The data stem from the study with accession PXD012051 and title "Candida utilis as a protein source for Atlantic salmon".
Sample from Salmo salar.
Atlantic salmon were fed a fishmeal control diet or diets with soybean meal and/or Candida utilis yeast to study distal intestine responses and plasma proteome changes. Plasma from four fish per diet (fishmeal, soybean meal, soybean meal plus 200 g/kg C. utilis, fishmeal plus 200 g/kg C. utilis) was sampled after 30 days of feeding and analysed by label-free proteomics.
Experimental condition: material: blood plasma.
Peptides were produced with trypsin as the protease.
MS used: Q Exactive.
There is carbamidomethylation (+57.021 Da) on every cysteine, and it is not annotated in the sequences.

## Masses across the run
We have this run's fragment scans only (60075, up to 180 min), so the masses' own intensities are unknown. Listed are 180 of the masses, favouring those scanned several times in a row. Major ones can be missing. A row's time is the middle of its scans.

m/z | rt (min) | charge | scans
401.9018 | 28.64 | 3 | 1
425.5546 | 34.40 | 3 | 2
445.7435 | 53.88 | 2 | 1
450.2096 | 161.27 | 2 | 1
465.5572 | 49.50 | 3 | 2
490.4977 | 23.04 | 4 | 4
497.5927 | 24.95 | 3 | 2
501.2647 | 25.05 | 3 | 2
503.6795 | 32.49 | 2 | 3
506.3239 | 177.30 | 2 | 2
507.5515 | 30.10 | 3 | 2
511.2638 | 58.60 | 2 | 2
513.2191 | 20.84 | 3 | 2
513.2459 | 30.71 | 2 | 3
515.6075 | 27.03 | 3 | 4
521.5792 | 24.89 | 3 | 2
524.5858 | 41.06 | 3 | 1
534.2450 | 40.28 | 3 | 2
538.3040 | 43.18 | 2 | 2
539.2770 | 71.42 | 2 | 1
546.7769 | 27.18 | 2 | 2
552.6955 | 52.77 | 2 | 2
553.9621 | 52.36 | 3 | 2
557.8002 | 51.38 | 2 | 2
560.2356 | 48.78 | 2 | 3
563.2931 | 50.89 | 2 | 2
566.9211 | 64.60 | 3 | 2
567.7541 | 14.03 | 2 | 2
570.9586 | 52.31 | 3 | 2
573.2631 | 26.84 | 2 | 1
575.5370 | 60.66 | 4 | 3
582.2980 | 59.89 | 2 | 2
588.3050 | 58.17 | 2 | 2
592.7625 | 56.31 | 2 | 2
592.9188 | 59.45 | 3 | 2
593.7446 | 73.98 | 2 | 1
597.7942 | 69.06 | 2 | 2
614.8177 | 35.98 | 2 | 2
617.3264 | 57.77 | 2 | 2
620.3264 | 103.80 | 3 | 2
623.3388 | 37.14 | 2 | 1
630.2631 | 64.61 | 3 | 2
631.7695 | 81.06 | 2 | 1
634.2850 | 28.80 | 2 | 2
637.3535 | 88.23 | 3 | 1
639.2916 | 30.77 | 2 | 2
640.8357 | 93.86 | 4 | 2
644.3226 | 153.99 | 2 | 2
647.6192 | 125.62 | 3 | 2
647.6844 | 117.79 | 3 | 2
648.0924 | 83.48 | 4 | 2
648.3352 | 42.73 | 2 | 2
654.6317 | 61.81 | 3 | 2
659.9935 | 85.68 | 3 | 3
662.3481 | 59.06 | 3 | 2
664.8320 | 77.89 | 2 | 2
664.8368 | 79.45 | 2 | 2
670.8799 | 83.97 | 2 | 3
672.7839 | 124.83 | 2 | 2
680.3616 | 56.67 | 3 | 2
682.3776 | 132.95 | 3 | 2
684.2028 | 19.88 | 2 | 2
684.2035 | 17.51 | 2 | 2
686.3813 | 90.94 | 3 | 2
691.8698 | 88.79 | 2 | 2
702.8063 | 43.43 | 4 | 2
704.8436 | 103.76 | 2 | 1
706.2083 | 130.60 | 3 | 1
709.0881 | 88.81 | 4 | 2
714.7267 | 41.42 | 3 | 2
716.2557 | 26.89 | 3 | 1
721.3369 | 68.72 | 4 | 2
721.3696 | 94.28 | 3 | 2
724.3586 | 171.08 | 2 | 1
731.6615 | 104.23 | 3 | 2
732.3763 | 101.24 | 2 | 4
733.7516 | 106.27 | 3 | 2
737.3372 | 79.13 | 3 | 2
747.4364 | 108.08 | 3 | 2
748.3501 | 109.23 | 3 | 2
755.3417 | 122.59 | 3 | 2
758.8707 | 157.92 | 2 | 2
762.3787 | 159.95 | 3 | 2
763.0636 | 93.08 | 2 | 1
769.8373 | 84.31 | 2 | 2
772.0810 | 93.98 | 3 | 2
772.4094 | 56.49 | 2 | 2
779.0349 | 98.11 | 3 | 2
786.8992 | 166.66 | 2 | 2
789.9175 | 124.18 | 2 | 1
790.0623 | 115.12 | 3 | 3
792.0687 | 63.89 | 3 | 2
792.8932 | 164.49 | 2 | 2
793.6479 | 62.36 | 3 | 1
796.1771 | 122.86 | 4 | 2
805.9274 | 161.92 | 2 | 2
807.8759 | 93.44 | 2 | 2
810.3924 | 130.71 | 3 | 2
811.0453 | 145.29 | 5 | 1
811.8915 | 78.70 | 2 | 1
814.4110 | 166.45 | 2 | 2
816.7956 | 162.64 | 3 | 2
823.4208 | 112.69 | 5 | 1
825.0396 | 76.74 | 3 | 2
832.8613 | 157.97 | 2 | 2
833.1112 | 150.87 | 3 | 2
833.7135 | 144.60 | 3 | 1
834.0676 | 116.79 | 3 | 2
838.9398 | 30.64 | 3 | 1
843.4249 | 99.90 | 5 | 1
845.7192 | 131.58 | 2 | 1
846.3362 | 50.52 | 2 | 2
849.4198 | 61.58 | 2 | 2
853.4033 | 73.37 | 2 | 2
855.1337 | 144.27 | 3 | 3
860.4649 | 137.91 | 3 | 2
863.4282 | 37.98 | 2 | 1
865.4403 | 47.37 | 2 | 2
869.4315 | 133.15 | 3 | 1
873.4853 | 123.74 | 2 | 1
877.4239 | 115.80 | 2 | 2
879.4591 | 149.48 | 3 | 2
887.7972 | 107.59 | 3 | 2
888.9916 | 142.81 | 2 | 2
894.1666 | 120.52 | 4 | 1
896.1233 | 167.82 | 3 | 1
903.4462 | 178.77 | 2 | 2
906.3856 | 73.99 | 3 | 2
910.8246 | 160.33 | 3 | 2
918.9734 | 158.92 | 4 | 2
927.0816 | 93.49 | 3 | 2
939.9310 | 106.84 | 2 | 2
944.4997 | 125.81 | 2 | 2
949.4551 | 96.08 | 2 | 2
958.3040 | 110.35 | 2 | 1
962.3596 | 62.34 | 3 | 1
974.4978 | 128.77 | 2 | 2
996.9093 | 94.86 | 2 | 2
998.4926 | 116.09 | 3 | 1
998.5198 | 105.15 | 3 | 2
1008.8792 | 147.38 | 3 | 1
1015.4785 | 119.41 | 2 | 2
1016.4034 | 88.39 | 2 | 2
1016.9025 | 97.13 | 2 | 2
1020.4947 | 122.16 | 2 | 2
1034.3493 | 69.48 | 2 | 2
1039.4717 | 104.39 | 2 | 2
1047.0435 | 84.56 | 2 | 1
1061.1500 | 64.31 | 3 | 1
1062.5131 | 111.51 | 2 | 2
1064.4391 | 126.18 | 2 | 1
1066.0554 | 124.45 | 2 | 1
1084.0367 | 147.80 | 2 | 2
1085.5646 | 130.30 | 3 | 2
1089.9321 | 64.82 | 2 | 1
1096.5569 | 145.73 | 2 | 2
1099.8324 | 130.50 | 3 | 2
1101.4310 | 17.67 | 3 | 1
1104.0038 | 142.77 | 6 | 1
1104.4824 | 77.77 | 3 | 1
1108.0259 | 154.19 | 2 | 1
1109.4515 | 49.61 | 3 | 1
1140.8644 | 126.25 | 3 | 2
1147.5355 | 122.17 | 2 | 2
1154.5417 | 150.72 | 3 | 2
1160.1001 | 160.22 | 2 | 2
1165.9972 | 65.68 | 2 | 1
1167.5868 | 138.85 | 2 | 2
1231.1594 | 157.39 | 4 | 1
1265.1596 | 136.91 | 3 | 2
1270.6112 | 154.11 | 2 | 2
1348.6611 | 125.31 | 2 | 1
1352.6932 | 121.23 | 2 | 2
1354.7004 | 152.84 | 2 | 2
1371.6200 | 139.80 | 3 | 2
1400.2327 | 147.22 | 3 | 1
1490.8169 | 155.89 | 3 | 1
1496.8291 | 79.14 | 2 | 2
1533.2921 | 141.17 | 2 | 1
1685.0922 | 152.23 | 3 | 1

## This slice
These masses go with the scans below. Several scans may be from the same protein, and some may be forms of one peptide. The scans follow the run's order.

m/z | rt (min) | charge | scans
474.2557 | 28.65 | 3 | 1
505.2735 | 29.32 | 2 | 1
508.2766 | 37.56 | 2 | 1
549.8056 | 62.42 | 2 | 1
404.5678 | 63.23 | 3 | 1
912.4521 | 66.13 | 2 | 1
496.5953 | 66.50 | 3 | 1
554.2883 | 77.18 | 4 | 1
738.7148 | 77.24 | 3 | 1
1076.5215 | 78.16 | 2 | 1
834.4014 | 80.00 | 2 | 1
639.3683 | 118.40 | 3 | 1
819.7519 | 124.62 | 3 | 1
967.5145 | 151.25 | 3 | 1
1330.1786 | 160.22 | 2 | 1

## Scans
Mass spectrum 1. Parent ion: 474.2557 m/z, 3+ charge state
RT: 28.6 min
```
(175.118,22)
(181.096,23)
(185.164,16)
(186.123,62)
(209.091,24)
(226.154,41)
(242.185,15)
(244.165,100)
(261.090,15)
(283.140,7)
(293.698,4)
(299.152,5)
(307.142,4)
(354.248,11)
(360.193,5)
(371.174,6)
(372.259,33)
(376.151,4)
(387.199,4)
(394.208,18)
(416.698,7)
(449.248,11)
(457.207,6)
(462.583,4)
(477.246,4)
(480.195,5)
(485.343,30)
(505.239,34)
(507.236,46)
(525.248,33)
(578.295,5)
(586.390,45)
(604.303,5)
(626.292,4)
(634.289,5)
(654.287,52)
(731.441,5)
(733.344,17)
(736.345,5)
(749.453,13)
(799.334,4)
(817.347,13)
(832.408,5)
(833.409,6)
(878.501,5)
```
Peak annotations: [(244.165, "y2"), (372.259, "y3"), (485.343, "y4"), (586.390, "y5"), (293.698, "y5²⁺"), (749.453, "y6"), (878.501, "y7"), (525.248, "b9²⁺"), (226.154, "y2-H2O"), (354.248, "y3-H2O"), (731.441, "y6-H2O"), (209.091, "b2-H2O"), (394.208, "b4-H2O"), (654.287, "b6-H2O"), (817.347, "b7-H2O"), (186.123, "internal GK"), (242.185, "internal LK"), (261.090, "internal ME")]
Rank 1: EPGKMEYTLKPK - 0.99
From: Beta-2-glycoprotein 1 (LOC106585643, A0A1S3PIP9)

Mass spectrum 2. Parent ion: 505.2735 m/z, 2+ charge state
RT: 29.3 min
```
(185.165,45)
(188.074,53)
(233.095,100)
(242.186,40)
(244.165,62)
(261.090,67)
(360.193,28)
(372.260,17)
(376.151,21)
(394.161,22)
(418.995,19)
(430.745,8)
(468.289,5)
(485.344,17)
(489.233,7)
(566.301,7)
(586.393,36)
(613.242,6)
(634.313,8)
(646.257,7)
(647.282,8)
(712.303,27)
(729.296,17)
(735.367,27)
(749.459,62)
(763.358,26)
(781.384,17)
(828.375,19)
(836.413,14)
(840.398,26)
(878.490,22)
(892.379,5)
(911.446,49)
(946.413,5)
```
Relative to scan 1, this peptide measures about 411.21 Da lighter. Recurring here: that scan's y2, y3, y4, y5, y6 and y7.
Peak annotations: [(244.165, "y2"), (372.260, "y3"), (485.344, "y4"), (586.393, "y5"), (749.459, "y6"), (878.490, "y7"), (261.090, "b2"), (430.745, "y7-H2O²⁺"), (233.095, "a2"), (242.186, "internal LK"), (376.151, "internal EYT-H2O"), (394.161, "internal EYT")]
Rank 1: MEYTLKPK - 0.99
From: Beta-2-glycoprotein 1 (LOC106585643, A0A1S3PIP9)

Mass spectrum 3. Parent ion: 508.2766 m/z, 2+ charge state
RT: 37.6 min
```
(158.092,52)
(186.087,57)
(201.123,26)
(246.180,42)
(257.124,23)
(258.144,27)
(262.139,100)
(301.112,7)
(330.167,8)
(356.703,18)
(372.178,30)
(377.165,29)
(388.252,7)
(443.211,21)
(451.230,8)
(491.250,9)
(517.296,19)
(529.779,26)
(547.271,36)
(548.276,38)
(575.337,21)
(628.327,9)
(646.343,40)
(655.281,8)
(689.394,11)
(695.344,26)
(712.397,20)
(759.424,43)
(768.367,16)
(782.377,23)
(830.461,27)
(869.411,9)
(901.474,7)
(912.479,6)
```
Peak annotations: [(388.252, "y3"), (517.296, "y4"), (646.343, "y5"), (759.424, "y6"), (830.461, "y7"), (186.087, "b2"), (257.124, "b3"), (258.144, "y2-NH3"), (628.327, "y5-H2O"), (158.092, "a2"), (372.178, "internal IEE"), (443.211, "internal AIEE")]
Rank 1: NAAIEELQK - 0.98
From: Tetranectin (LOC106570071, A0A1S3M3A1)

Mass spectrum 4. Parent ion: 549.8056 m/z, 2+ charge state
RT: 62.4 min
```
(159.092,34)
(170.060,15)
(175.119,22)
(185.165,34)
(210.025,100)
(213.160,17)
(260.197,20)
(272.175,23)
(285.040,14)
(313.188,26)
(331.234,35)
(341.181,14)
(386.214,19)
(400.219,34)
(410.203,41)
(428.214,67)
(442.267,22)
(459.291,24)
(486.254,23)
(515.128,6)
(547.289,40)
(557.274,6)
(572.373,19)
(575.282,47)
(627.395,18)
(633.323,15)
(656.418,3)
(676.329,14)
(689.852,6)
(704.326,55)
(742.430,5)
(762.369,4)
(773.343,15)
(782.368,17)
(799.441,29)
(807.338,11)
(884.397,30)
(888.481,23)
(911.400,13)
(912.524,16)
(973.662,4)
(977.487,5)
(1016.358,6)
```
Peak annotations: [(175.119, "y1"), (386.214, "y3"), (627.395, "y5"), (799.441, "y7"), (912.524, "y8"), (272.175, "a2"), (159.092, "Imm-W")]
Rank 1: WIGDLKPNR - 0.95
From: Beta-2-glycoprotein 1 (LOC106585643, A0A1S3PIP9)

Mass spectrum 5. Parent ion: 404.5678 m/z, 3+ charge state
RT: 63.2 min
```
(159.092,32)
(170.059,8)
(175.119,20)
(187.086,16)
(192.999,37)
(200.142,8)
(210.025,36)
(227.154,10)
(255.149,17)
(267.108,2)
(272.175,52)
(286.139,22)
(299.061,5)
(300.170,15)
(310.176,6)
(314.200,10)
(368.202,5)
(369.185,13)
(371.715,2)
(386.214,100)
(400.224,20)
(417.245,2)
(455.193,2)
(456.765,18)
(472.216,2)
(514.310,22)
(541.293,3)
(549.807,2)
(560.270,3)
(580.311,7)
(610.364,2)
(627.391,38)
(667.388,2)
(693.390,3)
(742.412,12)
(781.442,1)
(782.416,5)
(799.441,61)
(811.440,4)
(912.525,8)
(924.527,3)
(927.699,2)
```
Relative to scan 4, the neutral mass is about 113.08 Da heavier. The peaks in common include that scan's y1, y3, y5, y7 and y8.
Peak annotations: [(175.119, "y1"), (386.214, "y3"), (514.310, "y4"), (627.391, "y5"), (314.200, "y5²⁺"), (742.412, "y6"), (371.715, "y6²⁺"), (799.441, "y7"), (400.224, "y7²⁺"), (912.525, "y8"), (456.765, "y8²⁺"), (549.807, "y9²⁺"), (300.170, "b2"), (368.202, "y3-H2O"), (369.185, "y3-NH3"), (610.364, "y5-NH3"), (782.416, "y7-NH3"), (541.293, "y9-NH3²⁺"), (272.175, "a2"), (286.139, "internal IGD"), (472.216, "internal WIGD"), (159.092, "Imm-W")]
Rank 1: IWIGDLKPNR - 0.99
From: Beta-2-glycoprotein 1 (LOC106585643, A0A1S3PIP9)

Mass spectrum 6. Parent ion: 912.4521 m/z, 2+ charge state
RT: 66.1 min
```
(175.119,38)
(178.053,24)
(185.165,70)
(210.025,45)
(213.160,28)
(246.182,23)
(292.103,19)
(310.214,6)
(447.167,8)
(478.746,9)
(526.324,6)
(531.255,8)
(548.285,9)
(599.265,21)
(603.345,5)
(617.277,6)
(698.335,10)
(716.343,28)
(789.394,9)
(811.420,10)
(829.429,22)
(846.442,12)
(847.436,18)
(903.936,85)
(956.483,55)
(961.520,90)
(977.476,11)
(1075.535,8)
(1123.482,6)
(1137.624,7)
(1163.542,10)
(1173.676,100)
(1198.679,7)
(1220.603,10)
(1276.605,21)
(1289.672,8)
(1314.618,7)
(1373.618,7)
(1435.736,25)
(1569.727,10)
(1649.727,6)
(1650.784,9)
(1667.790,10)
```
Peak annotations: [(175.119, "y1"), (977.476, "y8"), (1163.542, "y10"), (1276.605, "y11"), (1667.790, "y14"), (548.285, "b4"), (847.436, "b7"), (1075.535, "b9"), (1289.672, "b11"), (447.167, "y3-NH3"), (1650.784, "y14-NH3"), (531.255, "b4-NH3"), (829.429, "b7-H2O"), (903.936, "precursor-NH3²⁺")]
Rank 1: RVYEIGEEVTLACER - 0.99
From: Beta-2-glycoprotein 1 (LOC106585643, A0A1S3PIP9)

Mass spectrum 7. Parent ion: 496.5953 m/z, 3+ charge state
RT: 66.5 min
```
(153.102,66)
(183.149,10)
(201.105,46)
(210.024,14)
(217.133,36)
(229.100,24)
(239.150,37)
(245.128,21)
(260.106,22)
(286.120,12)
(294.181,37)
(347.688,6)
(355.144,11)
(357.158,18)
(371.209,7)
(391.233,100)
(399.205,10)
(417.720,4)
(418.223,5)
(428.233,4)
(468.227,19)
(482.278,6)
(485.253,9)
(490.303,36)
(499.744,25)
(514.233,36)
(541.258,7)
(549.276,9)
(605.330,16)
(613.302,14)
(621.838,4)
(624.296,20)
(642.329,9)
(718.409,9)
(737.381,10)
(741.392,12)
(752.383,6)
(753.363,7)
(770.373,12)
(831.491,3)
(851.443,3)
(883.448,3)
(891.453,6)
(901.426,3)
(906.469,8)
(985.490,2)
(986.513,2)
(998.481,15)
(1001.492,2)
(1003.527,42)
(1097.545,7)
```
Peak annotations: [(294.181, "y2"), (391.233, "y3"), (490.303, "y4"), (605.330, "y5"), (718.409, "y6"), (906.469, "y8"), (1003.527, "y9"), (229.100, "b2"), (357.158, "b3"), (485.253, "b4"), (770.373, "b7"), (883.448, "b8"), (998.481, "b9"), (499.744, "b9²⁺"), (1097.545, "b10"), (549.276, "b10²⁺"), (986.513, "y9-NH3"), (621.838, "y11-NH3²⁺"), (468.227, "b4-NH3"), (201.105, "a2"), (217.133, "internal PF-CO"), (245.128, "internal PF"), (260.106, "internal MQ"), (286.120, "internal PGM"), (399.205, "internal PGMI"), (514.233, "internal PGMID"), (613.302, "internal PGMIDV")]
Rank 1: PMQKPGMIDVPFK - 0.99
From: Beta-2-glycoprotein 1 (LOC106585643, A0A1S3PIP9)

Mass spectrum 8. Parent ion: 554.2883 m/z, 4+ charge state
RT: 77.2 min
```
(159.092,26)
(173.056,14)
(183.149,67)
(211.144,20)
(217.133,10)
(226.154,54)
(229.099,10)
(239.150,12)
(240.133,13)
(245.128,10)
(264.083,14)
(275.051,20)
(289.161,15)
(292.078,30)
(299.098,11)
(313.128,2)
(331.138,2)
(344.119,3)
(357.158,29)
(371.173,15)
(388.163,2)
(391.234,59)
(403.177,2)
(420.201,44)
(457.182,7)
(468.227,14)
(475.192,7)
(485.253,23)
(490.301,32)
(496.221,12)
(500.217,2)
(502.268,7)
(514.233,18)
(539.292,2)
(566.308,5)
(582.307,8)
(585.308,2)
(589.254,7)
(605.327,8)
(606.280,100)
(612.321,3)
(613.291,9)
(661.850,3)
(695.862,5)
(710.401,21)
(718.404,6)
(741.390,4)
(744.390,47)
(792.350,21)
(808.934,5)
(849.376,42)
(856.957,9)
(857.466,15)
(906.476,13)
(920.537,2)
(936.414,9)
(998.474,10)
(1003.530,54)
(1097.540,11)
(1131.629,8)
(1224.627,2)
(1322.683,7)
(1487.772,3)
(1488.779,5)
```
Against scan 7, the neutral mass is about 726.36 Da heavier. Recurring here: scan 7's y3, y4, y5, y6, y8 and y9.
Peak annotations: [(391.234, "y3"), (490.301, "y4"), (605.327, "y5"), (718.404, "y6"), (906.476, "y8"), (1003.530, "y9"), (502.268, "y9²⁺"), (1131.629, "y10"), (566.308, "y10²⁺"), (695.862, "y12²⁺"), (1487.772, "y13"), (744.390, "y13²⁺"), (539.292, "y14³⁺"), (856.957, "y15²⁺"), (292.078, "b2"), (264.083, "a2"), (357.158, "internal PMQ"), (371.173, "internal CPL"), (468.227, "internal CPLP"), (485.253, "internal KPMQ"), (514.233, "internal PGMID"), (582.307, "internal PKPMQ"), (710.401, "internal PKPMQK"), (857.466, "y15²⁺ 13C"), (1488.779, "y13 13C")]
Rank 1: MCPLPKPMQKPGMIDVPFK - 0.99
From: Beta-2-glycoprotein 1 (LOC106585643, A0A1S3PIP9)

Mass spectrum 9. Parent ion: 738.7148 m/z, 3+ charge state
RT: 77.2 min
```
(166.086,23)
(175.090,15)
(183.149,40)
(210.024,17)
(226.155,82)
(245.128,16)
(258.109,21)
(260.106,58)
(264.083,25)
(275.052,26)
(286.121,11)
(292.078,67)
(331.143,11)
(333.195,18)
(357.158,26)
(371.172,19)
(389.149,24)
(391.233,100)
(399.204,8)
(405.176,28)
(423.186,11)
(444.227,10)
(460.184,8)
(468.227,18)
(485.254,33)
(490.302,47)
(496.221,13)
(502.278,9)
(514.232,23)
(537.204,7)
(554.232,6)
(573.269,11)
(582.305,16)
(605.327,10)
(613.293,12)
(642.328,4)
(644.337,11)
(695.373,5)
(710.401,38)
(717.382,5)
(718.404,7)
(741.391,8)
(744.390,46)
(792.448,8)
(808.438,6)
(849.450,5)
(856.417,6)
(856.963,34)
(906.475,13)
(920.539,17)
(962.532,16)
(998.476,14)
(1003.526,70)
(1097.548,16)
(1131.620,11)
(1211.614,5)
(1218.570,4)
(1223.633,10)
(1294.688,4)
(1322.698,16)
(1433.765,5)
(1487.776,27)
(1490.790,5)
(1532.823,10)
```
Same neutral mass as scan 8, at another charge and at about the same time. Recurring here: scan 8's y4, y5, y8, y9, y10, y13, y13²⁺ and y15²⁺.
Peak annotations: [(391.233, "y3"), (490.302, "y4"), (605.327, "y5"), (849.450, "y7"), (906.475, "y8"), (1003.526, "y9"), (1131.620, "y10"), (1487.776, "y13"), (744.390, "y13²⁺"), (808.438, "y14²⁺"), (856.963, "y15²⁺"), (292.078, "b2"), (1211.614, "b10"), (264.083, "a2"), (286.121, "internal PGM"), (357.158, "internal PMQ"), (371.172, "internal CPL"), (399.204, "internal PGMI"), (468.227, "internal CPLP"), (485.254, "internal KPMQ"), (514.232, "internal PGMID"), (582.305, "internal PKPMQ"), (710.401, "internal PKPMQK")]
Rank 1: MCPLPKPMQKPGMIDVPFK - 0.99
From: Beta-2-glycoprotein 1 (LOC106585643, A0A1S3PIP9)

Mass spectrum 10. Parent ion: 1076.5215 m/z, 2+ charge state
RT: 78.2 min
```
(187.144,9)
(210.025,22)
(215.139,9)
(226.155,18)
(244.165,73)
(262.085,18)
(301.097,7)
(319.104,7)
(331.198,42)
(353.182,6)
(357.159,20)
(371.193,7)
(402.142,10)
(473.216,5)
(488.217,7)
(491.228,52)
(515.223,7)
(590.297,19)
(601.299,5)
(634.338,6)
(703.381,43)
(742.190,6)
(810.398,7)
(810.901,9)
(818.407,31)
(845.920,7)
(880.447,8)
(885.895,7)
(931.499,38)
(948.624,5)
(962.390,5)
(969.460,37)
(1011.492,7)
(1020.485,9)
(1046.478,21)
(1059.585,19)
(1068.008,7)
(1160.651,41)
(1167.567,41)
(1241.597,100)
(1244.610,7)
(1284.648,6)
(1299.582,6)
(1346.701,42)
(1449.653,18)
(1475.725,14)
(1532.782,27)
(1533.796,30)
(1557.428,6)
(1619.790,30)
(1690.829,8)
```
Peak annotations: [(244.165, "y2"), (331.198, "y3"), (491.228, "y4"), (590.297, "y5"), (703.381, "y6"), (818.407, "y7"), (931.499, "y8"), (1059.585, "y9"), (1160.651, "y10"), (1346.701, "y11"), (1532.782, "y13"), (1619.790, "y14"), (810.398, "y14²⁺"), (1690.829, "y15"), (845.920, "y15²⁺"), (969.460, "y17²⁺"), (215.139, "b2"), (1449.653, "b13"), (226.155, "y2-H2O"), (473.216, "y4-H2O"), (880.447, "y16-H2O²⁺"), (357.159, "b3-H2O"), (515.223, "b5-H2O"), (187.144, "a2"), (1068.008, "precursor-NH3²⁺"), (262.085, "internal TC"), (301.097, "internal CSA-H2O"), (319.104, "internal CSA"), (488.217, "internal DLVC"), (810.901, "y14²⁺ 13C"), (1533.796, "y13 13C")]
Rank 1: ITCSASGEWTKLDLVCSPK - 0.99
From: Beta-2-glycoprotein 1 (LOC106585643, A0A1S3PIP9)

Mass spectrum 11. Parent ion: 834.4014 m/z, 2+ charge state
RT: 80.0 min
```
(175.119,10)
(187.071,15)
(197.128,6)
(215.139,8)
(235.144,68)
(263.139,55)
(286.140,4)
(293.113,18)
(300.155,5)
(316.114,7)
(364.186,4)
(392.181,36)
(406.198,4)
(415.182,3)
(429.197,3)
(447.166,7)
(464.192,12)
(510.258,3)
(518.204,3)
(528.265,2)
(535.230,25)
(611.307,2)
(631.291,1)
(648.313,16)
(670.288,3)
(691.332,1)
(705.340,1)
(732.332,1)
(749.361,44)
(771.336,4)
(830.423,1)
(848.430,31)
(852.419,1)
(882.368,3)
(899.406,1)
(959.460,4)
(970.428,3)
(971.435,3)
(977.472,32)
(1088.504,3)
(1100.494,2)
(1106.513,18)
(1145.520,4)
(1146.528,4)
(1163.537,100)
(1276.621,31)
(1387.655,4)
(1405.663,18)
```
Relative to scan 6, the neutral mass is about 156.10 Da lighter. Shared peaks include scan 6's y1, y8, y10 and y11. Moved by the same mass: that scan's b4 to 392.181 (b3 here), b7 to 691.332 (b6 here).
Peak annotations: [(175.119, "y1"), (464.192, "y3"), (535.230, "y4"), (648.313, "y5"), (749.361, "y6"), (848.430, "y7"), (977.472, "y8"), (1106.513, "y9"), (1163.537, "y10"), (1276.621, "y11"), (1405.663, "y12"), (263.139, "b2"), (392.181, "b3"), (691.332, "b6"), (447.166, "y3-NH3"), (518.204, "y4-NH3"), (631.291, "y5-NH3"), (732.332, "y6-NH3"), (830.423, "y7-H2O"), (959.460, "y8-H2O"), (1088.504, "y9-H2O"), (1145.520, "y10-H2O"), (1387.655, "y12-H2O"), (235.144, "a2"), (364.186, "a3"), (187.071, "internal GE"), (197.128, "internal TL-H2O"), (215.139, "internal TL"), (293.113, "internal YE"), (300.155, "internal EIG"), (316.114, "internal GEE"), (406.198, "internal YEI"), (415.182, "internal GEEV"), (429.197, "internal EIGE"), (1146.528, "y10-H2O 13C")]
Rank 1: VYEIGEEVTLACER - 0.99
From: Beta-2-glycoprotein 1 (LOC106585643, A0A1S3PIP9)
Probably co-isolated: GYGEVLTTCCGEAEAQTCFDTK, 3+, precursor 833.01. Ions: y4 510.258, y5 670.288, y6 771.336, y8 970.428

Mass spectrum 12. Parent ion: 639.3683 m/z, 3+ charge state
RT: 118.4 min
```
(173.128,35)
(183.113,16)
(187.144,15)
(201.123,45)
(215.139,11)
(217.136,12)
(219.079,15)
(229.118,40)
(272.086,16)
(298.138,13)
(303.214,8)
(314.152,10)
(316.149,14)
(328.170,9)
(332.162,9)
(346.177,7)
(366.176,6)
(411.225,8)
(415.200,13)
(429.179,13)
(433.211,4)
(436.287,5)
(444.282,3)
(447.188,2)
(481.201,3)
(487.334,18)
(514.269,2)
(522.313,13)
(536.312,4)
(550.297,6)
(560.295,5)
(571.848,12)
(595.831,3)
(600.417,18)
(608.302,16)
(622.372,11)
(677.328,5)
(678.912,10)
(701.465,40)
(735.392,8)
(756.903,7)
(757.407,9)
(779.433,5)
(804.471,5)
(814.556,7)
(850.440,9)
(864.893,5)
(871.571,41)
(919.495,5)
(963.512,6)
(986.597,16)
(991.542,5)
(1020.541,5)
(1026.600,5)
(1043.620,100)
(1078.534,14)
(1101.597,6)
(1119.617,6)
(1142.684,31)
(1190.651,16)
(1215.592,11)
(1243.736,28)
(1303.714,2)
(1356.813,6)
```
Peak annotations: [(303.214, "y2"), (487.334, "y4"), (600.417, "y5"), (701.465, "y6"), (814.556, "y7"), (871.571, "y8"), (436.287, "y8²⁺"), (986.597, "y9"), (1043.620, "y10"), (522.313, "y10²⁺"), (1142.684, "y11"), (571.848, "y11²⁺"), (1243.736, "y12"), (622.372, "y12²⁺"), (1356.813, "y13"), (678.912, "y13²⁺"), (229.118, "b2"), (1026.600, "y10-NH3"), (779.433, "y15-NH3²⁺"), (411.225, "b4-H2O"), (201.123, "a2"), (187.144, "internal LT-CO"), (215.139, "internal LT"), (219.079, "internal SM"), (298.138, "internal DLS-H2O"), (314.152, "internal LSM-H2O"), (316.149, "internal DLS"), (328.170, "internal MLT-H2O"), (332.162, "internal LSM"), (346.177, "internal MLT"), (433.211, "internal SMLT"), (447.188, "internal DLSM")]
Rank 1: IDLSMLTVGDGLTLAIKR - 0.98
From: Catechol O-methyltransferase domain-containing protein 1-like (LOC106577229, A0A1S3N5N5)

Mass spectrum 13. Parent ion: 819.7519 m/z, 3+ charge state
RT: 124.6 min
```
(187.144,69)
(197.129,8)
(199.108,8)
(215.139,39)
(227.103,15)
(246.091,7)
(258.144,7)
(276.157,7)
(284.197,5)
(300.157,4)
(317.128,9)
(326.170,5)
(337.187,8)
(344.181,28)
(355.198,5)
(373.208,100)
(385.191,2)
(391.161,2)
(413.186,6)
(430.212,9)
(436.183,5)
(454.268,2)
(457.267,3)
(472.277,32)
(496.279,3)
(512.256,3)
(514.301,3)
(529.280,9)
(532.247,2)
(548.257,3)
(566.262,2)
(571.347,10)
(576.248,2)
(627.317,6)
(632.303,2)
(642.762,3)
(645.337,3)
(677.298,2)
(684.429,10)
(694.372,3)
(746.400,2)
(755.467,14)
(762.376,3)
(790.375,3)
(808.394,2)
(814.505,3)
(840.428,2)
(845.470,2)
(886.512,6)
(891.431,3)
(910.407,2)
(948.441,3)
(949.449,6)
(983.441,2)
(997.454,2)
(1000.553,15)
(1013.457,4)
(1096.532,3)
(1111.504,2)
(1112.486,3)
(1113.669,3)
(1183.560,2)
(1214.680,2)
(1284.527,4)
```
Peak annotations: [(276.157, "y2"), (373.208, "y3"), (472.277, "y4"), (571.347, "y5"), (684.429, "y6"), (755.467, "y7"), (886.512, "y8"), (1000.553, "y9"), (1214.680, "y11"), (746.400, "y13²⁺"), (215.139, "b2"), (344.181, "b3"), (457.267, "b4"), (645.337, "b6"), (808.394, "b7"), (258.144, "y2-H2O"), (355.198, "y3-H2O"), (454.268, "y4-H2O"), (197.129, "b2-H2O"), (326.170, "b3-H2O"), (496.279, "b5-H2O"), (627.317, "b6-H2O"), (790.375, "b7-H2O"), (891.431, "b8-H2O"), (948.441, "b9-H2O"), (1111.504, "b10-H2O"), (187.144, "a2"), (199.108, "internal PE-CO"), (227.103, "internal PE"), (246.091, "internal NM"), (284.197, "internal ALV"), (300.157, "internal EIG"), (317.128, "internal NMA"), (430.212, "internal LNMA"), (436.183, "internal TGYN")]
Rank 1: TIEIGMYTGYNTLNMALVVPEK - 0.99
From: Catechol O-methyltransferase domain-containing protein 1-like (LOC106577229, A0A1S3N5N5)

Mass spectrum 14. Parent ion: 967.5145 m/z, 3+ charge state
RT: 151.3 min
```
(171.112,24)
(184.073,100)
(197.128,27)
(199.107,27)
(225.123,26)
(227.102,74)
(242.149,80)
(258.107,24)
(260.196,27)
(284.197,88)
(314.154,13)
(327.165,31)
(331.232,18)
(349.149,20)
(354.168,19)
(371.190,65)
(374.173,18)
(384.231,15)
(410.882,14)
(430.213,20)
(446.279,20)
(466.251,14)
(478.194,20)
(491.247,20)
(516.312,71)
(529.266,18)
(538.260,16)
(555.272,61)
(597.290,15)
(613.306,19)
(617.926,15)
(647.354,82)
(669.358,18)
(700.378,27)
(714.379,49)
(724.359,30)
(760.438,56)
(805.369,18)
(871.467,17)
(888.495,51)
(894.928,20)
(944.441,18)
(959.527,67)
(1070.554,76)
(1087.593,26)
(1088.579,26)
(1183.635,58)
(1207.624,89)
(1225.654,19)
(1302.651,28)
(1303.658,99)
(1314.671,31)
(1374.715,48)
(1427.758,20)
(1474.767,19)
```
Peak annotations: [(331.232, "y3"), (516.312, "y5"), (647.354, "y6"), (760.438, "y7"), (888.495, "y8"), (959.527, "y9"), (1087.593, "y10"), (1303.658, "y12"), (1374.715, "y13"), (700.378, "b6"), (1070.554, "b9"), (1183.635, "b10"), (1314.671, "b11"), (1427.758, "b12"), (714.379, "b12²⁺"), (871.467, "y8-NH3"), (284.197, "internal LVA"), (430.213, "internal LMAN")]
Rank 1: LKTLEDPWSIMLVASEQAQLMANLAK - 0.99
From: Catechol O-methyltransferase domain-containing protein 1-like (LOC106577229, A0A1S3N5N5)

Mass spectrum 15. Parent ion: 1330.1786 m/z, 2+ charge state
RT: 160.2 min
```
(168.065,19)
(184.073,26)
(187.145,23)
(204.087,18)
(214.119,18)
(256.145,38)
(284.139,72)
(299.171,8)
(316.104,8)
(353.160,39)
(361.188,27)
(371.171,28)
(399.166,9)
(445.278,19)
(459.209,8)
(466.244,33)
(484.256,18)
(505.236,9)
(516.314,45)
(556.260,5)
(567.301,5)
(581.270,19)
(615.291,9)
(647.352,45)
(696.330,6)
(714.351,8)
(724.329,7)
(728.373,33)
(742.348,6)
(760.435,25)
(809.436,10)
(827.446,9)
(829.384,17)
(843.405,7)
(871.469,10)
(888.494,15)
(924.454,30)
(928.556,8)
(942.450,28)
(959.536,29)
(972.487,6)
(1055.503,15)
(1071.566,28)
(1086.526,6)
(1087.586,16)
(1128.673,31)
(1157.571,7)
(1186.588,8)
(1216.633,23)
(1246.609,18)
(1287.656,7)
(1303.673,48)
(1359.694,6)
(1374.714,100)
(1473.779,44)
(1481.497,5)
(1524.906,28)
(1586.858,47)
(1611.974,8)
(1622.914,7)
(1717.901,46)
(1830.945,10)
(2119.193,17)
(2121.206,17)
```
Against scan 14, this peptide measures about 241.18 Da lighter. Recurring here: scan 14's y5, y6, y7, y8, y9, y10, y12 and y13. Shifted by that mass: scan 14's b6 to 459.209 (b4 here), b9 to 829.384 (b7 here), b10 to 942.450 (b8 here), b12 to 1186.588 (b10 here).
Peak annotations: [(445.278, "y4"), (516.314, "y5"), (647.352, "y6"), (760.435, "y7"), (888.494, "y8"), (959.536, "y9"), (1087.586, "y10"), (1216.633, "y11"), (1303.673, "y12"), (1374.714, "y13"), (1473.779, "y14"), (1586.858, "y15"), (1717.901, "y16"), (459.209, "b4"), (556.260, "b5"), (742.348, "b6"), (829.384, "b7"), (942.450, "b8"), (1186.588, "b10"), (871.469, "y8-NH3"), (728.373, "y14-H2O²⁺"), (724.329, "b6-H2O"), (924.454, "b8-H2O"), (1055.503, "b9-H2O"), (187.145, "a2"), (714.351, "a6"), (256.145, "internal PW-CO"), (284.139, "internal PW"), (299.171, "internal ANL"), (353.160, "internal PWS-H2O"), (371.171, "internal PWS"), (399.166, "internal DPW"), (484.256, "internal PWSI")]
Rank 1: TLEDPWSIMLVASEQAQLMANLAK - 0.99
From: Catechol O-methyltransferase domain-containing protein 1-like (LOC106577229, A0A1S3N5N5)

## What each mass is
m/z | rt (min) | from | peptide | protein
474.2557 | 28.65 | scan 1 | EPGKMEYTLKPK | Beta-2-glycoprotein 1 (A0A1S3PIP9)
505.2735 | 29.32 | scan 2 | MEYTLKPK | Beta-2-glycoprotein 1 (A0A1S3PIP9)
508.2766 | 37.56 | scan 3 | NAAIEELQK | Tetranectin (A0A1S3M3A1)
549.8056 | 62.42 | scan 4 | WIGDLKPNR | Beta-2-glycoprotein 1 (A0A1S3PIP9)
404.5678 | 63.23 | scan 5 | IWIGDLKPNR | Beta-2-glycoprotein 1 (A0A1S3PIP9)
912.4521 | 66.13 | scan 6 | RVYEIGEEVTLACER | Beta-2-glycoprotein 1 (A0A1S3PIP9)
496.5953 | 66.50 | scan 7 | PMQKPGMIDVPFK | Beta-2-glycoprotein 1 (A0A1S3PIP9)
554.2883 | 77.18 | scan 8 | MCPLPKPMQKPGMIDVPFK | Beta-2-glycoprotein 1 (A0A1S3PIP9)
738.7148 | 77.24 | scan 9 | MCPLPKPMQKPGMIDVPFK | Beta-2-glycoprotein 1 (A0A1S3PIP9)
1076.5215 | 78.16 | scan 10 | ITCSASGEWTKLDLVCSPK | Beta-2-glycoprotein 1 (A0A1S3PIP9)
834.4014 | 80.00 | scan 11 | VYEIGEEVTLACER | Beta-2-glycoprotein 1 (A0A1S3PIP9)
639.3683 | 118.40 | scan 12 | IDLSMLTVGDGLTLAIKR | Catechol O-methyltransferase domain-containing protein 1-like (A0A1S3N5N5)
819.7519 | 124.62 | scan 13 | TIEIGMYTGYNTLNMALVVPEK | Catechol O-methyltransferase domain-containing protein 1-like (A0A1S3N5N5)
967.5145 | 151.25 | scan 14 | LKTLEDPWSIMLVASEQAQLMANLAK | Catechol O-methyltransferase domain-containing protein 1-like (A0A1S3N5N5)
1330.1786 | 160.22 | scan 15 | TLEDPWSIMLVASEQAQLMANLAK | Catechol O-methyltransferase domain-containing protein 1-like (A0A1S3N5N5)

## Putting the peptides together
- Scans 1, 2, 4, 5, 6, 7, 8, 9, 10 and 11: 9 peptides of Beta-2-glycoprotein 1 (LOC106585643, A0A1S3PIP9). These scans cover residues 41-55, 67-104, 282-291 and 330-341 of its 356 residues.
- Scans 12, 13, 14 and 15: 4 peptides of Catechol O-methyltransferase domain-containing protein 1-like (LOC106577229, A0A1S3N5N5). These scans cover residues 59-84, 91-112 and 230-247 of its 247 residues.